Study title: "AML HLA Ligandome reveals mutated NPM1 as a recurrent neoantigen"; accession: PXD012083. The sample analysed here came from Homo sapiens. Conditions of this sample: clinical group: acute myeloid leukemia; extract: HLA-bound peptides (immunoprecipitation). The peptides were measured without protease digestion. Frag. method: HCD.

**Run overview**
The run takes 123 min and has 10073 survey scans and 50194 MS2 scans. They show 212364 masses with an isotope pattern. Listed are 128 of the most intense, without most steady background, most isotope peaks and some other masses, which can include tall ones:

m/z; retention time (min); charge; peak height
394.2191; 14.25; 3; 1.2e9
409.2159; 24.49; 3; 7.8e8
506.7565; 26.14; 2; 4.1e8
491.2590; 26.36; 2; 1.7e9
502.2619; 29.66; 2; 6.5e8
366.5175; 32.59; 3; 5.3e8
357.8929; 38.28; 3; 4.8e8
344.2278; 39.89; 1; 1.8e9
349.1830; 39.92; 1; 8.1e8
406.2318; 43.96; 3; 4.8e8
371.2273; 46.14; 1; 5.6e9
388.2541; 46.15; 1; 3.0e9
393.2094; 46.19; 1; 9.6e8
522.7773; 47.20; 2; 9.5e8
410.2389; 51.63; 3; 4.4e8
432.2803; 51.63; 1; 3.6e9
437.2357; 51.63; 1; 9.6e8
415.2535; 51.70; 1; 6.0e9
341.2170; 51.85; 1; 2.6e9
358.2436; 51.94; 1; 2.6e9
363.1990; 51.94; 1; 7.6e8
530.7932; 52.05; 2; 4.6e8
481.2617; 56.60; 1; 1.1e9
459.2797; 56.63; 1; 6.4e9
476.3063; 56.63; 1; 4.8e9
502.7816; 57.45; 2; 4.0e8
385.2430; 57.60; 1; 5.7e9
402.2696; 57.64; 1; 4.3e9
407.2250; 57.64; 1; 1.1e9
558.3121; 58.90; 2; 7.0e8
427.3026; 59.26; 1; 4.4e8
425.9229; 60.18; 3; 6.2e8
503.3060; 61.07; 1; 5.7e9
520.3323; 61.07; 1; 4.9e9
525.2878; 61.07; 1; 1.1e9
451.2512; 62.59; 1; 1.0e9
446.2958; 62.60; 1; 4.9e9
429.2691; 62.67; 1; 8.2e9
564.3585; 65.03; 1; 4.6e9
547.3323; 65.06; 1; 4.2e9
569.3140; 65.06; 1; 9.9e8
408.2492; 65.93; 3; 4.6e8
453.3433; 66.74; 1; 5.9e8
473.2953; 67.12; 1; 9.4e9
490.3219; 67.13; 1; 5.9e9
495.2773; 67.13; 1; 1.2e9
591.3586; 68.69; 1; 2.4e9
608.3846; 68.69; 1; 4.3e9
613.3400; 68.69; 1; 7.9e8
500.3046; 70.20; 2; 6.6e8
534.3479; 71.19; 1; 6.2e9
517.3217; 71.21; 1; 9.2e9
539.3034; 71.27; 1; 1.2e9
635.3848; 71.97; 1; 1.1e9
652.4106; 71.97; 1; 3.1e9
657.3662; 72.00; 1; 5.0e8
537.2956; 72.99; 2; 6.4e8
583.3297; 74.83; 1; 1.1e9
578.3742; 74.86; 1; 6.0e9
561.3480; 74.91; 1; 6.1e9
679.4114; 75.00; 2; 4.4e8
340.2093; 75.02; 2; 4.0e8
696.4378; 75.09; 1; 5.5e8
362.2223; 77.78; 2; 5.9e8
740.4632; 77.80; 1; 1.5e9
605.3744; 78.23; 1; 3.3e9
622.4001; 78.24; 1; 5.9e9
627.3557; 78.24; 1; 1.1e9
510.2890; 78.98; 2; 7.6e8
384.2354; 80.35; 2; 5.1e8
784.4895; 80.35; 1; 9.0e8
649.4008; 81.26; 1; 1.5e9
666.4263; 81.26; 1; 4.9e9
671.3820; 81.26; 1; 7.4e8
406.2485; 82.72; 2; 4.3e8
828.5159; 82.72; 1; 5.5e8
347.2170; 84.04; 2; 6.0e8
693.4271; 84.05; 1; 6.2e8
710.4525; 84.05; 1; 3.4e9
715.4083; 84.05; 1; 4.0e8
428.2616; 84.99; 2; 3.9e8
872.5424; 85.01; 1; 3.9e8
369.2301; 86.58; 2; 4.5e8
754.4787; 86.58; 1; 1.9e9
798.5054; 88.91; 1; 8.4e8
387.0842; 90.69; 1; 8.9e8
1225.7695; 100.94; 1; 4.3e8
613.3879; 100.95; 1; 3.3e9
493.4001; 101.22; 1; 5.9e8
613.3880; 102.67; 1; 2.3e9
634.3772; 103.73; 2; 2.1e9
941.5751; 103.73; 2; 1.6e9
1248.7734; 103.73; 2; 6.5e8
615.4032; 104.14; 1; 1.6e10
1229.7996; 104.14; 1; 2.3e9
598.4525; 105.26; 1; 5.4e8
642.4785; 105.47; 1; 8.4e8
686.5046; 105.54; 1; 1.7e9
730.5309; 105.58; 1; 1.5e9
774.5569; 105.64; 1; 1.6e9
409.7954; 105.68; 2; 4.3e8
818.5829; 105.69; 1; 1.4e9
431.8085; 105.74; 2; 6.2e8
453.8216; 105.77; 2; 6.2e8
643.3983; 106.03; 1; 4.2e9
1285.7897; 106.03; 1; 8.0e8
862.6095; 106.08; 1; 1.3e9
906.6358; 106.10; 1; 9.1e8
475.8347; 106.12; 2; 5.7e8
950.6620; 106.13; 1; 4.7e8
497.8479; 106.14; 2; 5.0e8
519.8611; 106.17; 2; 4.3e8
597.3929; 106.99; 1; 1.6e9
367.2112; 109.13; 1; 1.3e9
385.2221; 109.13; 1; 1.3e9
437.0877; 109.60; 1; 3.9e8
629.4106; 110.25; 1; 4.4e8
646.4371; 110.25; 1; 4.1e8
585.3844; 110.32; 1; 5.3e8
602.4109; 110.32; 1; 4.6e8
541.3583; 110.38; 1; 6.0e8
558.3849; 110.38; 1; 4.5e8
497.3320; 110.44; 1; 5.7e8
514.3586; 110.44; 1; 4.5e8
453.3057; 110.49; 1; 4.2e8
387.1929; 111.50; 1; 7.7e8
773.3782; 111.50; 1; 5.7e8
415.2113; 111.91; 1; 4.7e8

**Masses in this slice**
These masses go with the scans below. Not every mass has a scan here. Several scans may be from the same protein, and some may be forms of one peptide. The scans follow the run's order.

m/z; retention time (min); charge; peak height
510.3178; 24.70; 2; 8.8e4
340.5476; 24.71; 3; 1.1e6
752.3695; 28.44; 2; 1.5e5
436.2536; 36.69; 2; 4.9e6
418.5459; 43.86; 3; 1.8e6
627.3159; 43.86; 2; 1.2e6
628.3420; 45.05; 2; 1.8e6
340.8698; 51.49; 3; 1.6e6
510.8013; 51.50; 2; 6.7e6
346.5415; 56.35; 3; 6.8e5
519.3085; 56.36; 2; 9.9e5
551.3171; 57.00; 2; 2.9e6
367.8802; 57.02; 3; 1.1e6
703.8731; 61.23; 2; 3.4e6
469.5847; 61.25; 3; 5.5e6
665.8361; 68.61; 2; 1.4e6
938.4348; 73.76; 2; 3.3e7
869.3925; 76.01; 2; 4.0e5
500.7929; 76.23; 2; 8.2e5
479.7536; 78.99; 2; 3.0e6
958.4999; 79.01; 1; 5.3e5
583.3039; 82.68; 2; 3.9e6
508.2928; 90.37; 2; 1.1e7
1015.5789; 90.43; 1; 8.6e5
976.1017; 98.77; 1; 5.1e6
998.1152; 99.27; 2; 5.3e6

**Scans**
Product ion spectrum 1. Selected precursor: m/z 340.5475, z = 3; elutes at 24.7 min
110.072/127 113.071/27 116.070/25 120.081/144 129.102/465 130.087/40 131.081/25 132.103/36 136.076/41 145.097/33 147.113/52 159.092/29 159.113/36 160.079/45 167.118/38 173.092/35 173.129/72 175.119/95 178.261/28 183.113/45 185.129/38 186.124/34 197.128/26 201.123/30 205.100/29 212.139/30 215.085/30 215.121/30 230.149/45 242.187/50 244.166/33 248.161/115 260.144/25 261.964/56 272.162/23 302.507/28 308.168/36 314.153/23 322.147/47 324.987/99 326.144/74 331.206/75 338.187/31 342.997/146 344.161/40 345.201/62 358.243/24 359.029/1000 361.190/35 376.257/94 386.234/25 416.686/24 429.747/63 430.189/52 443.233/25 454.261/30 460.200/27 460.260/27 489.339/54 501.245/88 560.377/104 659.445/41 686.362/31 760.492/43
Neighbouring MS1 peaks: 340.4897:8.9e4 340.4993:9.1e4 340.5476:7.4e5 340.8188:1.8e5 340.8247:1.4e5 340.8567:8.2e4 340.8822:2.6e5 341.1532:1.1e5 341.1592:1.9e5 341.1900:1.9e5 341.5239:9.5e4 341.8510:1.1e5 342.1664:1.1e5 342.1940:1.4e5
What each peak is: 116.07 [y2-NH3²⁺] | 129.10 [y1-H2O] | 130.09 [y1-NH3] | 147.11 [y1] | 230.15 [y2-H2O] | 248.16 [y2] | 260.14 [b2] | 344.16 [b3-NH3] | 358.24 [y3-H2O] | 361.19 [b3] | 376.26 [y3] | 443.23 [b4-NH3] | 460.26 [b4] | 489.34 [y4] | 560.38 [y5] | 659.45 [y6] | 760.49 [y7]
Assignment: KMTVALKTK
Assignment confidence: 99%

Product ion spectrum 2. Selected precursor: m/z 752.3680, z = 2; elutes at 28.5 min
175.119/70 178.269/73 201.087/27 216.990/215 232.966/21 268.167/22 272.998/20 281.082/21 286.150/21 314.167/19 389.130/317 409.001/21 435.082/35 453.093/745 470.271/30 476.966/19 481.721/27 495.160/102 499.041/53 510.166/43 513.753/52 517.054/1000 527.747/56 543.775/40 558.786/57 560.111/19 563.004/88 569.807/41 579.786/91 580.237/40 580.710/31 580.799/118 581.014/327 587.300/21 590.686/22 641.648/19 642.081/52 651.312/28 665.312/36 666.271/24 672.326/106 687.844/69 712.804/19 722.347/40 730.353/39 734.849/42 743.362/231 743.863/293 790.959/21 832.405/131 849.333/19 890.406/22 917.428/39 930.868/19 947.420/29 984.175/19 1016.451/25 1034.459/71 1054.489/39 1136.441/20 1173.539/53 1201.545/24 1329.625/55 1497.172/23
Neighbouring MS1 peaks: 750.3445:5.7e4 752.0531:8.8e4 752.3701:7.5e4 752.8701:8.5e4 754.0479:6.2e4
What each peak is: 175.12 [y1] | 201.09 [b2] | 286.15 [y2-NH3] | 314.17 [b3] | 470.27 [b4] | 527.75 [b10²⁺] | 587.30 [y4] | 665.31 [b12²⁺] | 672.33 [b6] | 687.84 [y12²⁺] | 743.36 [prec-H2O²⁺] | 743.86 [prec-NH3²⁺] | 832.41 [y7] | 917.43 [b9] | 947.42 [y8] | 1016.45 [y9-H2O] | 1034.46 [y9] | 1054.49 [b10] | 1173.54 [y10-NH3] | 1201.55 [b11] | 1329.63 [b12]
Assignment: EAIRSDTSGHFQR
Assignment confidence: 99%

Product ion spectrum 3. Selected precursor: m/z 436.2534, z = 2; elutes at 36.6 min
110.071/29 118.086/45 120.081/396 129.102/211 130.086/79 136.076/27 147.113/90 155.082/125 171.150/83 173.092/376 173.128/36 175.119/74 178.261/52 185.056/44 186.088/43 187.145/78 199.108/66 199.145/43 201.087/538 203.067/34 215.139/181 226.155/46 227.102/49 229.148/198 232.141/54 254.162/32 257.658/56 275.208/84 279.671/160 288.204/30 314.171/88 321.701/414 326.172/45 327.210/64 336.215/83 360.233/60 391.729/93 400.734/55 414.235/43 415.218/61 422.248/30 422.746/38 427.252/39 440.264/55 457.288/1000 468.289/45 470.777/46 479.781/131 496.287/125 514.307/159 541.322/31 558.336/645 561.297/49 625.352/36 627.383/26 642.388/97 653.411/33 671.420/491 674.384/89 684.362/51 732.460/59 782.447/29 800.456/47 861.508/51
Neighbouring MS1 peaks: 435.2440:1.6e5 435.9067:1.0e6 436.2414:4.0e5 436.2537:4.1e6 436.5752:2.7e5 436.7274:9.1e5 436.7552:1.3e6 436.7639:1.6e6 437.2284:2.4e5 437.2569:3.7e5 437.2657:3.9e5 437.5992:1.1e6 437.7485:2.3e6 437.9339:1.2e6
What each peak is: 173.09 [a2] | 175.12 [y1] | 187.15 [internal-IT-CO] | 199.11 [internal-TP] | 201.09 [b2] | 215.14 [internal-IT] | 226.16 [internal-PK] | 229.15 [y4²⁺] | 232.14 [y2] | 279.67 [y5²⁺] | 314.17 [b3] | 327.21 [y6-H2O²⁺] | 336.22 [y6²⁺] | 360.23 [y3] | 391.73 [y7-H2O²⁺] | 400.73 [y7²⁺] | 415.22 [b4] | 427.25 [prec-H2O²⁺] | 440.26 [y4-NH3] | 457.29 [y4] | 558.34 [y5] | 653.41 [y6-H2O] | 671.42 [y6] | 782.45 [y7-H2O] | 800.46 [y7]
Assignment: AEITPKGR
Assignment confidence: 99%

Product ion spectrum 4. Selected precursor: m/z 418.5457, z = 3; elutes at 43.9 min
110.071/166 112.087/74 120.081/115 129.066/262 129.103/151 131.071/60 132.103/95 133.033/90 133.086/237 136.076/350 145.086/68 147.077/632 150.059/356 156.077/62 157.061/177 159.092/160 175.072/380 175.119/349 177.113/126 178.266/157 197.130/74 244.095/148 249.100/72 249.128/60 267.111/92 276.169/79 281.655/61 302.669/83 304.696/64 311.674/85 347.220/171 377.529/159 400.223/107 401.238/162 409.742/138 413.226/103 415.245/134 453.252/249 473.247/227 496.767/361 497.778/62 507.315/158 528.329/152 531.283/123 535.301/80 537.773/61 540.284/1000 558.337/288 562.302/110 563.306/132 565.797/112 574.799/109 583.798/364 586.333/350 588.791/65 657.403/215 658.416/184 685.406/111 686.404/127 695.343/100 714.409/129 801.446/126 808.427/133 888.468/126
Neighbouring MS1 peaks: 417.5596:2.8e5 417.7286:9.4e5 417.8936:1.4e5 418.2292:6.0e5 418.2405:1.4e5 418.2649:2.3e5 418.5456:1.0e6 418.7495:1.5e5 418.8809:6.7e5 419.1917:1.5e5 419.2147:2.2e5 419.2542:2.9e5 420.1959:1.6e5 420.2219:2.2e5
What each peak is: 112.09 [immonium R-NH3] | 147.08 [a2] | 157.06 [b2-H2O] | 159.09 [immonium W] | 175.07 [b2] | 175.12 [y1] | 244.10 [b3-H2O] | 415.25 [y3-NH3] | 453.25 [y7²⁺] | 496.77 [y8²⁺] | 528.33 [y4-NH3] | 531.28 [y9-H2O²⁺] | 540.28 [y9²⁺] | 574.80 [y10-H2O²⁺] | 583.80 [y10²⁺] | 714.41 [y5-NH3] | 888.47 [y7-NH3]
Assignment: SSSSSSWLTRR
Assignment confidence: 99%

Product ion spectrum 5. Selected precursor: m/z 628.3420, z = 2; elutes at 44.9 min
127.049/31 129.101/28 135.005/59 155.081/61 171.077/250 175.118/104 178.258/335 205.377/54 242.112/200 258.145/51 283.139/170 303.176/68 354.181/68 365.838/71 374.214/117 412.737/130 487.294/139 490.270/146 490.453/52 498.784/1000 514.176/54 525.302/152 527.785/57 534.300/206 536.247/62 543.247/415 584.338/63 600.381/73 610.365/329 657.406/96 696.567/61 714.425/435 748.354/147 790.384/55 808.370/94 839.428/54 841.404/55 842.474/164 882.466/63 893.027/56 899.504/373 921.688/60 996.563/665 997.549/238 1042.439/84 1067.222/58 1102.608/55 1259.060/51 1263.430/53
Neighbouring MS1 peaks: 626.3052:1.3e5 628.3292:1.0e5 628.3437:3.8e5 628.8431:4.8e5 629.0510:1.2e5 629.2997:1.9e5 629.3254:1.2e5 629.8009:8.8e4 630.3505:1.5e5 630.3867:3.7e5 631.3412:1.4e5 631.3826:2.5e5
What each peak is: 155.08 [internal-PG] | 171.08 [b2-H2O] | 175.12 [y1] | 242.11 [b3-H2O] | 283.14 [internal-PGQ] | 303.18 [y2] | 374.21 [y3] | 487.29 [y4] | 490.27 [y10-NH3²⁺] | 498.78 [y10²⁺] | 534.30 [y11²⁺] | 600.38 [y5] | 657.41 [y6] | 714.43 [y7] | 842.47 [y8] | 882.47 [b10] | 899.50 [y9] | 996.56 [y10]
Assignment: TSAPGQGGILAQR
Assignment confidence: 99%

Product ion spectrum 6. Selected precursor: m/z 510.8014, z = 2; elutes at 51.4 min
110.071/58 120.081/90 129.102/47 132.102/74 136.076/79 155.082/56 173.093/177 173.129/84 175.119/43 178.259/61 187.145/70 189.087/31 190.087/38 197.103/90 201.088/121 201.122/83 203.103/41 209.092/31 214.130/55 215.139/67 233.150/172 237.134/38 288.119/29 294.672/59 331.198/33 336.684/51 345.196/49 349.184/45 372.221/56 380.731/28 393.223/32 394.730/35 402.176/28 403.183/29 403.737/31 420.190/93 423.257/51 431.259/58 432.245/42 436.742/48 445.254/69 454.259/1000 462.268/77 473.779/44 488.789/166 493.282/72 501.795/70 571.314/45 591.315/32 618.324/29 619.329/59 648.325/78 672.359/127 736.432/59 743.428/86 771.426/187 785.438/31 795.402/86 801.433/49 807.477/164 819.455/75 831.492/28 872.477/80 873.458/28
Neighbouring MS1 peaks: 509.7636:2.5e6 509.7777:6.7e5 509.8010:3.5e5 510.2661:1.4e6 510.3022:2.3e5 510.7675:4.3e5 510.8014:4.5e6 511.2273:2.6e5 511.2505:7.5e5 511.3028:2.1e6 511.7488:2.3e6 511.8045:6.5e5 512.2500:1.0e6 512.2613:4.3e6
What each peak is: 120.08 [immonium F] | 132.10 [y1] | 197.10 [b2-NH3] | 214.13 [b2] | 215.14 [y2-H2O] | 233.15 [y2] | 294.67 [b5²⁺] | 336.68 [b6-NH3²⁺] | 345.20 [b6²⁺] | 394.73 [b7²⁺] | 436.74 [b8-NH3²⁺] | 445.25 [b8²⁺] | 473.78 [y8-NH3²⁺] | 501.80 [prec-H2O²⁺] | 571.31 [b5-NH3] | 672.36 [b6-NH3] | 736.43 [y6] | 771.43 [b7-NH3] | 807.48 [y7] | 872.48 [b8-NH3]
Assignment: GRAFRTVTL
Assignment confidence: 99%

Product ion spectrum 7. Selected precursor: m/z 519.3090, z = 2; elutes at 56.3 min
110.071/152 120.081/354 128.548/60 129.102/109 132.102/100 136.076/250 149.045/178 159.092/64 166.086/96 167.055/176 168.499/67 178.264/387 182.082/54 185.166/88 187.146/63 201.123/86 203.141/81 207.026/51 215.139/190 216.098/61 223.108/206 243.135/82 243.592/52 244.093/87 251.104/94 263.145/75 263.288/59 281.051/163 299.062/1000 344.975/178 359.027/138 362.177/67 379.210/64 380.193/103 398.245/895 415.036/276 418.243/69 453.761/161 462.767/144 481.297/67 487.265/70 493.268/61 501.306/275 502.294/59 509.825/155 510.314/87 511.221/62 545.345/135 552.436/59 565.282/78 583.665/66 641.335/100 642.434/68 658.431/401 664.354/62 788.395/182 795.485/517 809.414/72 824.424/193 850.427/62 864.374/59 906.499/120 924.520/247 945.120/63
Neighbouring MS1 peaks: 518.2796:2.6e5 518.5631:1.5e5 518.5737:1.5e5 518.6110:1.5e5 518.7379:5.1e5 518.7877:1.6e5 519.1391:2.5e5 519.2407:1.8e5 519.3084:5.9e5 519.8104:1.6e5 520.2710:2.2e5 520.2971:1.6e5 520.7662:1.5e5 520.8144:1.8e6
What each peak is: 110.07 [immonium H] | 132.10 [y1] | 203.14 [y2] | 215.14 [a2] | 243.14 [b2] | 362.18 [b3-H2O] | 380.19 [b3] | 398.25 [y7²⁺] | 418.24 [b7²⁺] | 453.76 [b8²⁺] | 462.77 [y8²⁺] | 493.27 [b4] | 545.35 [y5] | 658.43 [y6] | 795.49 [y7] | 906.50 [b8] | 924.52 [y8]
Assignment: LEHLRVSAL
Assignment confidence: 99%

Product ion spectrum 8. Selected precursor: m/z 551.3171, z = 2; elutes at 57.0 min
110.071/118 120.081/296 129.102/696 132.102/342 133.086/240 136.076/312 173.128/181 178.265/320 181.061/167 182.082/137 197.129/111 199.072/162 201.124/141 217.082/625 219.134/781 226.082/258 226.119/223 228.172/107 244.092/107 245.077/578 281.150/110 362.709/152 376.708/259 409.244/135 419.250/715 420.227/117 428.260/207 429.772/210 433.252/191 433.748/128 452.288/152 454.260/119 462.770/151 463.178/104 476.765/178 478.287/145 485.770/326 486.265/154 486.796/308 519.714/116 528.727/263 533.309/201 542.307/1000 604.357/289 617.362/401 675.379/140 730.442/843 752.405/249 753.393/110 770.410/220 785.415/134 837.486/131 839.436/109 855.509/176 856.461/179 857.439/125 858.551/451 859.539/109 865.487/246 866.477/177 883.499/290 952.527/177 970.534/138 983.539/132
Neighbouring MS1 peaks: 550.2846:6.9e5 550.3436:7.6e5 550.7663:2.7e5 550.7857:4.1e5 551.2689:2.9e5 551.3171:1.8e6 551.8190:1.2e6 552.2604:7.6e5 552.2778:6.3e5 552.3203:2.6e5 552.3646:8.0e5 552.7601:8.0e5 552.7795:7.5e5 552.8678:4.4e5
What each peak is: 132.10 [y1] | 201.12 [y2-H2O] | 219.13 [y2] | 226.08 [b2-H2O] | 244.09 [b2] | 376.71 [b6-H2O²⁺] | 429.77 [y7²⁺] | 433.25 [b7-H2O²⁺] | 476.77 [b8-H2O²⁺] | 478.29 [y8-NH3²⁺] | 485.77 [b8²⁺] | 486.27 [internal-REIS] | 486.80 [y8²⁺] | 542.31 [prec-H2O²⁺] | 617.36 [y5] | 730.44 [y6] | 752.41 [b6-H2O] | 753.39 [b6-NH3] | 770.41 [b6] | 855.51 [a7] | 865.49 [b7-H2O] | 866.48 [b7-NH3] | 883.50 [b7] | 952.53 [b8-H2O] | 970.53 [b8]
Assignment: ENKLREISL
Assignment confidence: 99%

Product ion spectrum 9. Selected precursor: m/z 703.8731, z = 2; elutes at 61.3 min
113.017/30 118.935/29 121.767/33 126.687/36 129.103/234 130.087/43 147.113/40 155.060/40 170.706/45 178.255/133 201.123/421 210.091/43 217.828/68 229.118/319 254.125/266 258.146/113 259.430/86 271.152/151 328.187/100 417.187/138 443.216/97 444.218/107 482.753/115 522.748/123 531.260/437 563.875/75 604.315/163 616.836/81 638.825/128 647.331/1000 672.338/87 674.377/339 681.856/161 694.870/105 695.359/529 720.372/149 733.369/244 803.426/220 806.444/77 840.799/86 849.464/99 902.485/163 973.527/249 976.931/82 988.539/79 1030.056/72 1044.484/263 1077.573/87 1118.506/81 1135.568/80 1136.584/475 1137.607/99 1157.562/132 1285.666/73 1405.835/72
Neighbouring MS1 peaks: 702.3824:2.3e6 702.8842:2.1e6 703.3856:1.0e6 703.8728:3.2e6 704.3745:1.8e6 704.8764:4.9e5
What each peak is: 201.12 [internal-VE-CO] | 229.12 [internal-VE] | 254.13 [b2-NH3] | 271.15 [b2] | 417.19 [b3-NH3] | 522.75 [b9-NH3²⁺] | 531.26 [b9²⁺] | 604.32 [b5] | 674.38 [y6] | 694.87 [prec-H2O²⁺] | 695.36 [prec-NH3²⁺] | 733.37 [b6] | 803.43 [y7] | 902.49 [y8] | 973.53 [y9] | 1044.48 [b9-NH3] | 1136.58 [y10] | 1157.56 [b10-NH3]
Assignment: NRYAVEGRDLTL
Assignment confidence: 99%

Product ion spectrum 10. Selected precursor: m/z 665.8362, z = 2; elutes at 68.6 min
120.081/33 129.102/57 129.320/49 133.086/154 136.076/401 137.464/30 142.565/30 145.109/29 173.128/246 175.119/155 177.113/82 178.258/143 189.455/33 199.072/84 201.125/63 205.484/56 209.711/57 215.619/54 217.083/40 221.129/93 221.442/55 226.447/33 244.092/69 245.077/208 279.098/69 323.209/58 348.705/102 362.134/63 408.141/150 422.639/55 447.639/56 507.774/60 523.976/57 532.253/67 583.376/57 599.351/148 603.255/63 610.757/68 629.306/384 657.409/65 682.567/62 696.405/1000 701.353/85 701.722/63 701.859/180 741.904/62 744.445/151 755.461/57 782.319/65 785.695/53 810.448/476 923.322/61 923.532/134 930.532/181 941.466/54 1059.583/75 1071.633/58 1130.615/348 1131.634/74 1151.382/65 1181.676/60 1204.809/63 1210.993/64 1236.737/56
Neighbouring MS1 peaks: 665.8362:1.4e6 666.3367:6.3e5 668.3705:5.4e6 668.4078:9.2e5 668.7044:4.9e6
What each peak is: 136.08 [immonium Y] | 175.12 [y1] | 217.08 [a2] | 245.08 [b2] | 348.71 [y6²⁺] | 408.14 [b3] | 599.35 [y5] | 696.41 [y6] | 810.45 [y7] | 923.53 [y8]
Assignment: EDYLNPPVIDR
Assignment confidence: 99%
Looks chimeric with: TVAESVSQQILR [z=2] - 201.13 [b2] | 657.41 [y5] | 930.53 [y8] | 1059.58 [y9] | 1130.62 [y10]

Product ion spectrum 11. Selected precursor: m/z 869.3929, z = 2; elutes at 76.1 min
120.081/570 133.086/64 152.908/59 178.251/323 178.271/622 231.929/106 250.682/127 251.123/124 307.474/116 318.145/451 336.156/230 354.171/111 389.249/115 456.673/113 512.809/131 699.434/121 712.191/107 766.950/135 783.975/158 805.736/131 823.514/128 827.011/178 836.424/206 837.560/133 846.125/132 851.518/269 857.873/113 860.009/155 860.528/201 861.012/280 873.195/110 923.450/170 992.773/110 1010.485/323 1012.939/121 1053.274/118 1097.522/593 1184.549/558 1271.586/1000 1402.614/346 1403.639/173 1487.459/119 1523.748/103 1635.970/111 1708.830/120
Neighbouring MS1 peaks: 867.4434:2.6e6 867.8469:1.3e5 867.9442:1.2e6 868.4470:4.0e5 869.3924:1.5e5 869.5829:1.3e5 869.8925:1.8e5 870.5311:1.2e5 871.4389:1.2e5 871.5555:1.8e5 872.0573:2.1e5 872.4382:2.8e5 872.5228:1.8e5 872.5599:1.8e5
What each peak is: 120.08 [immonium F] | 318.15 [b3-H2O] | 336.16 [b3] | 389.25 [y3] | 836.42 [y7] | 923.45 [y8] | 1010.49 [y9] | 1097.52 [y10] | 1184.55 [y11] | 1271.59 [y12] | 1402.61 [y13]
Assignment: TSFMSSSSSSSSWLTR
Assignment confidence: 99%

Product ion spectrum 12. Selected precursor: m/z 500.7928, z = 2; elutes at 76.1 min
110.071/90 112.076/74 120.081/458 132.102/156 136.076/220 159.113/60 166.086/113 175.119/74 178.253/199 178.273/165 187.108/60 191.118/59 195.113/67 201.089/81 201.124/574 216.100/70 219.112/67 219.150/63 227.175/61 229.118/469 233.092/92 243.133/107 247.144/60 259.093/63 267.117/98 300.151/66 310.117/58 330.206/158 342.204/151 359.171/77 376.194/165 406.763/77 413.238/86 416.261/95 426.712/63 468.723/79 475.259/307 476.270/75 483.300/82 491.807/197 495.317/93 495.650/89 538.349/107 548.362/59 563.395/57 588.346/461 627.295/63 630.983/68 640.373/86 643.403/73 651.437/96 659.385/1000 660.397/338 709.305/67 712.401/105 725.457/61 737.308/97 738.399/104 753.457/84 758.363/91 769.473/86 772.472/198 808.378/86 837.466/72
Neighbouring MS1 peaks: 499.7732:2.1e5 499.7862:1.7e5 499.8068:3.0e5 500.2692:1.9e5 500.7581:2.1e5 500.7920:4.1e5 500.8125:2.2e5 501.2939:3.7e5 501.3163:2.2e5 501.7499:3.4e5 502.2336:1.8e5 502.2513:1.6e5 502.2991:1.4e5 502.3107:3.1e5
What each peak is: 175.12 [y1] | 201.12 [a2] | 229.12 [b2] | 342.20 [b3] | 359.17 [y3-NH3] | 376.19 [y3] | 413.24 [b4] | 475.26 [y4] | 588.35 [y5] | 659.39 [y6] | 772.47 [y7]
Assignment: DLIAIVSNR
Assignment confidence: 99%

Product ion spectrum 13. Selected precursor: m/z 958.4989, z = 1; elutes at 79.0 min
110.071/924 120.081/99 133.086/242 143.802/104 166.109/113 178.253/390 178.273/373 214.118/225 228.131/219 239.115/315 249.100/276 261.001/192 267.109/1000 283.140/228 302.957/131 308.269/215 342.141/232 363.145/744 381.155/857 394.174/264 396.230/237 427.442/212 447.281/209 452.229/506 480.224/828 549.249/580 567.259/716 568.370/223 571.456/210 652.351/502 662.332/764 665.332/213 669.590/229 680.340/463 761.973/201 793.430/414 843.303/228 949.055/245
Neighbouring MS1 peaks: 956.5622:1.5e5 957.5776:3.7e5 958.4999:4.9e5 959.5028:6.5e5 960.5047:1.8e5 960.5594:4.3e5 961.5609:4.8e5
What each peak is: 110.07 [immonium H] | 120.08 [immonium F] | 214.12 [internal-NV] | 239.12 [a2] | 267.11 [b2] | 381.16 [b3] | 452.23 [a4] | 480.22 [b4] | 549.25 [b5-H2O] | 567.26 [b5] | 652.35 [a6] | 662.33 [b6-H2O] | 680.34 [b6] | 793.43 [b7]
Assignment: HENVSILF
Assignment confidence: 99%

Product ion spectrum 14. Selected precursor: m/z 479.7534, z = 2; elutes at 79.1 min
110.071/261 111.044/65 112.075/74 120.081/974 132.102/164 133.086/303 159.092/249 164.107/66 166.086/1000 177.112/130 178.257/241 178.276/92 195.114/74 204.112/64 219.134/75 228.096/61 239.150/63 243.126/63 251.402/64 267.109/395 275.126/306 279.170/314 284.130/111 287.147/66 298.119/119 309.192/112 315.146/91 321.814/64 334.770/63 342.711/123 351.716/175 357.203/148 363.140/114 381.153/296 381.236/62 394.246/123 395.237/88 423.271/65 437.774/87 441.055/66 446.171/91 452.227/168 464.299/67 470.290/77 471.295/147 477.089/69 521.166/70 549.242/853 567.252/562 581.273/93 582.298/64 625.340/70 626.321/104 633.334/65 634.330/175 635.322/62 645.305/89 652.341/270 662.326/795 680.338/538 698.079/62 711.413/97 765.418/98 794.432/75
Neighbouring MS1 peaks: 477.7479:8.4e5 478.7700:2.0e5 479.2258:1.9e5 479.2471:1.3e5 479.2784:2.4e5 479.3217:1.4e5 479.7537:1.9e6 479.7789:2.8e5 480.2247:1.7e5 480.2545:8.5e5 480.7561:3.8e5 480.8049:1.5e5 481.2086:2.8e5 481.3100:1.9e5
Same neutral mass as scan 13, in a different charge state and at about the same time. Shared peaks include that scan's b2, b3, b5 and b6.
What each peak is: 110.07 [immonium H] | 120.08 [immonium F] | 166.09 [y1] | 267.11 [b2] | 275.13 [b5-H2O²⁺] | 279.17 [y2] | 284.13 [b5²⁺] | 363.14 [b3-H2O] | 381.15 [b3] | 549.24 [b5-H2O] | 567.25 [b5] | 652.34 [a6] | 662.33 [b6-H2O] | 680.34 [b6]
Assignment: HENVSILF
Assignment confidence: 98%

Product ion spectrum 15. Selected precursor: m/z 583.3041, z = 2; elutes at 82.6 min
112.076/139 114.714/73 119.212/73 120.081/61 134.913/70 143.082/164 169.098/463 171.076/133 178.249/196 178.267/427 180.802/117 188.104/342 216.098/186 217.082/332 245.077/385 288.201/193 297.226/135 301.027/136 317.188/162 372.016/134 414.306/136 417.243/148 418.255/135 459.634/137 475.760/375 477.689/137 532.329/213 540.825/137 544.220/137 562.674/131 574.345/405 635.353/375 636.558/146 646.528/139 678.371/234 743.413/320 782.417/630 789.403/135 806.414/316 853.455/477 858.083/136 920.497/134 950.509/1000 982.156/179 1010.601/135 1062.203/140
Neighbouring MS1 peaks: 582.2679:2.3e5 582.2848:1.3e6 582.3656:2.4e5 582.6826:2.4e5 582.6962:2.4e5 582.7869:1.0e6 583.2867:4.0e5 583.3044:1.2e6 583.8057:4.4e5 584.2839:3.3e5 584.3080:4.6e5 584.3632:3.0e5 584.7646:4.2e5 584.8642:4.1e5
What each peak is: 120.08 [immonium F] | 188.10 [a2] | 216.10 [b2] | 288.20 [y2] | 417.24 [y3] | 475.76 [y8²⁺] | 635.35 [y5] | 782.42 [y6] | 853.46 [y7] | 950.51 [y8]
Assignment: NTPAFFAERL
Assignment confidence: 99%

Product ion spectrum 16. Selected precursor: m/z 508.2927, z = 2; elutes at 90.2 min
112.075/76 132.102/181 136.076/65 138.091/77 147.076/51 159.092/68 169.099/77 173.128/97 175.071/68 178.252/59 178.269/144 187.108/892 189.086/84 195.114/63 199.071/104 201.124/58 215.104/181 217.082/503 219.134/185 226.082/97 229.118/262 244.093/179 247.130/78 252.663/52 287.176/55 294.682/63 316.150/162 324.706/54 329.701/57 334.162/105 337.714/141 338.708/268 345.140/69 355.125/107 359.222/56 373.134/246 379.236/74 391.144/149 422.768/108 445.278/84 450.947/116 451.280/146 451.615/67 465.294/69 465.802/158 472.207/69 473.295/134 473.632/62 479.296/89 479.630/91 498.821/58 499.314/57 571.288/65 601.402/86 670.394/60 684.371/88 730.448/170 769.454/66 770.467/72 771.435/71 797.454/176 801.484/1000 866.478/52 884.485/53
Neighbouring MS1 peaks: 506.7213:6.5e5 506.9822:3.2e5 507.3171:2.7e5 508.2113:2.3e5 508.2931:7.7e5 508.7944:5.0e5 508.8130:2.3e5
What each peak is: 132.10 [y1] | 187.11 [a2] | 201.12 [y2-H2O] | 215.10 [b2] | 219.13 [y2] | 571.29 [b5] | 601.40 [y5] | 684.37 [b6] | 730.45 [y6] | 769.45 [a7] | 797.45 [b7] | 801.48 [y7] | 866.48 [b8-H2O] | 884.49 [b8]
Assignment: DVAERLLSL
Assignment confidence: 99%

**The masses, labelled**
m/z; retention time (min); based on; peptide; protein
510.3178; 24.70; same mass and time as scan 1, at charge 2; KMTVALKTK; TBC1D23
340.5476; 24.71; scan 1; KMTVALKTK; TBC1D23
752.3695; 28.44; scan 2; EAIRSDTSGHFQR; ANXA11
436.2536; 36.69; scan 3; AEITPKGR; ENY2
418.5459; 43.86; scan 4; SSSSSSWLTRR; EMD
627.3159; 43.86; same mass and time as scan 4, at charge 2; SSSSSSWLTRR; EMD
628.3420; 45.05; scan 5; TSAPGQGGILAQR; SSR2
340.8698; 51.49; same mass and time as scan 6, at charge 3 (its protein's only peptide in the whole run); GRAFRTVTL; CTCF (rests on one peptide)
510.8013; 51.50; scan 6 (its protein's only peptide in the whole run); GRAFRTVTL; CTCF (rests on one peptide)
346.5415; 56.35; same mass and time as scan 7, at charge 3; LEHLRVSAL; MROH1
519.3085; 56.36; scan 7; LEHLRVSAL; MROH1
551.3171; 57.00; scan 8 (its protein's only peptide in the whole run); ENKLREISL; LRRC8D (rests on one peptide)
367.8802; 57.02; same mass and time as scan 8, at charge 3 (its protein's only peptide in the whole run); ENKLREISL; LRRC8D (rests on one peptide)
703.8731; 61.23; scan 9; NRYAVEGRDLTL; SSR2
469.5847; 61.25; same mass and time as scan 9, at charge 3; NRYAVEGRDLTL; SSR2
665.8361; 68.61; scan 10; EDYLNPPVIDR; VPS13C
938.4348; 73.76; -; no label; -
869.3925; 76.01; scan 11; TSFMSSSSSSSSWLTR; EMD
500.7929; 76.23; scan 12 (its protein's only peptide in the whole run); DLIAIVSNR; CCNJ (rests on one peptide)
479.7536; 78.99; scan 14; HENVSILF; ADCY3
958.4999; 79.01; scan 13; HENVSILF; ADCY3
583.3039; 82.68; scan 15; NTPAFFAERL; ANXA11
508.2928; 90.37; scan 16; DVAERLLSL; MROH1
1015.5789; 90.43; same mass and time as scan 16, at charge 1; DVAERLLSL; MROH1
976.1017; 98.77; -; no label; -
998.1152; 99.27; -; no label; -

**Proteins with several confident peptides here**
- Scans 2 and 15: 2 peptides of Annexin A11 (ANXA11, P50995). These scans cover residues 324-336 and 431-440 of its 505 residues.
- Scans 4 and 11: 2 peptides of Emerin (EMD, P50402). These scans cover residues 188-204 of its 254 residues.
- Scans 5 and 9: 2 peptides of Translocon-associated protein subunit beta (SSR2, P43308). These scans cover residues 31-42 and 125-137 of its 183 residues.
- Scans 7 and 16: 2 peptides of Maestro heat-like repeat-containing protein family member 1 (MROH1, Q8NDA8). These scans cover residues 951-959 and 1011-1019 of its 1641 residues.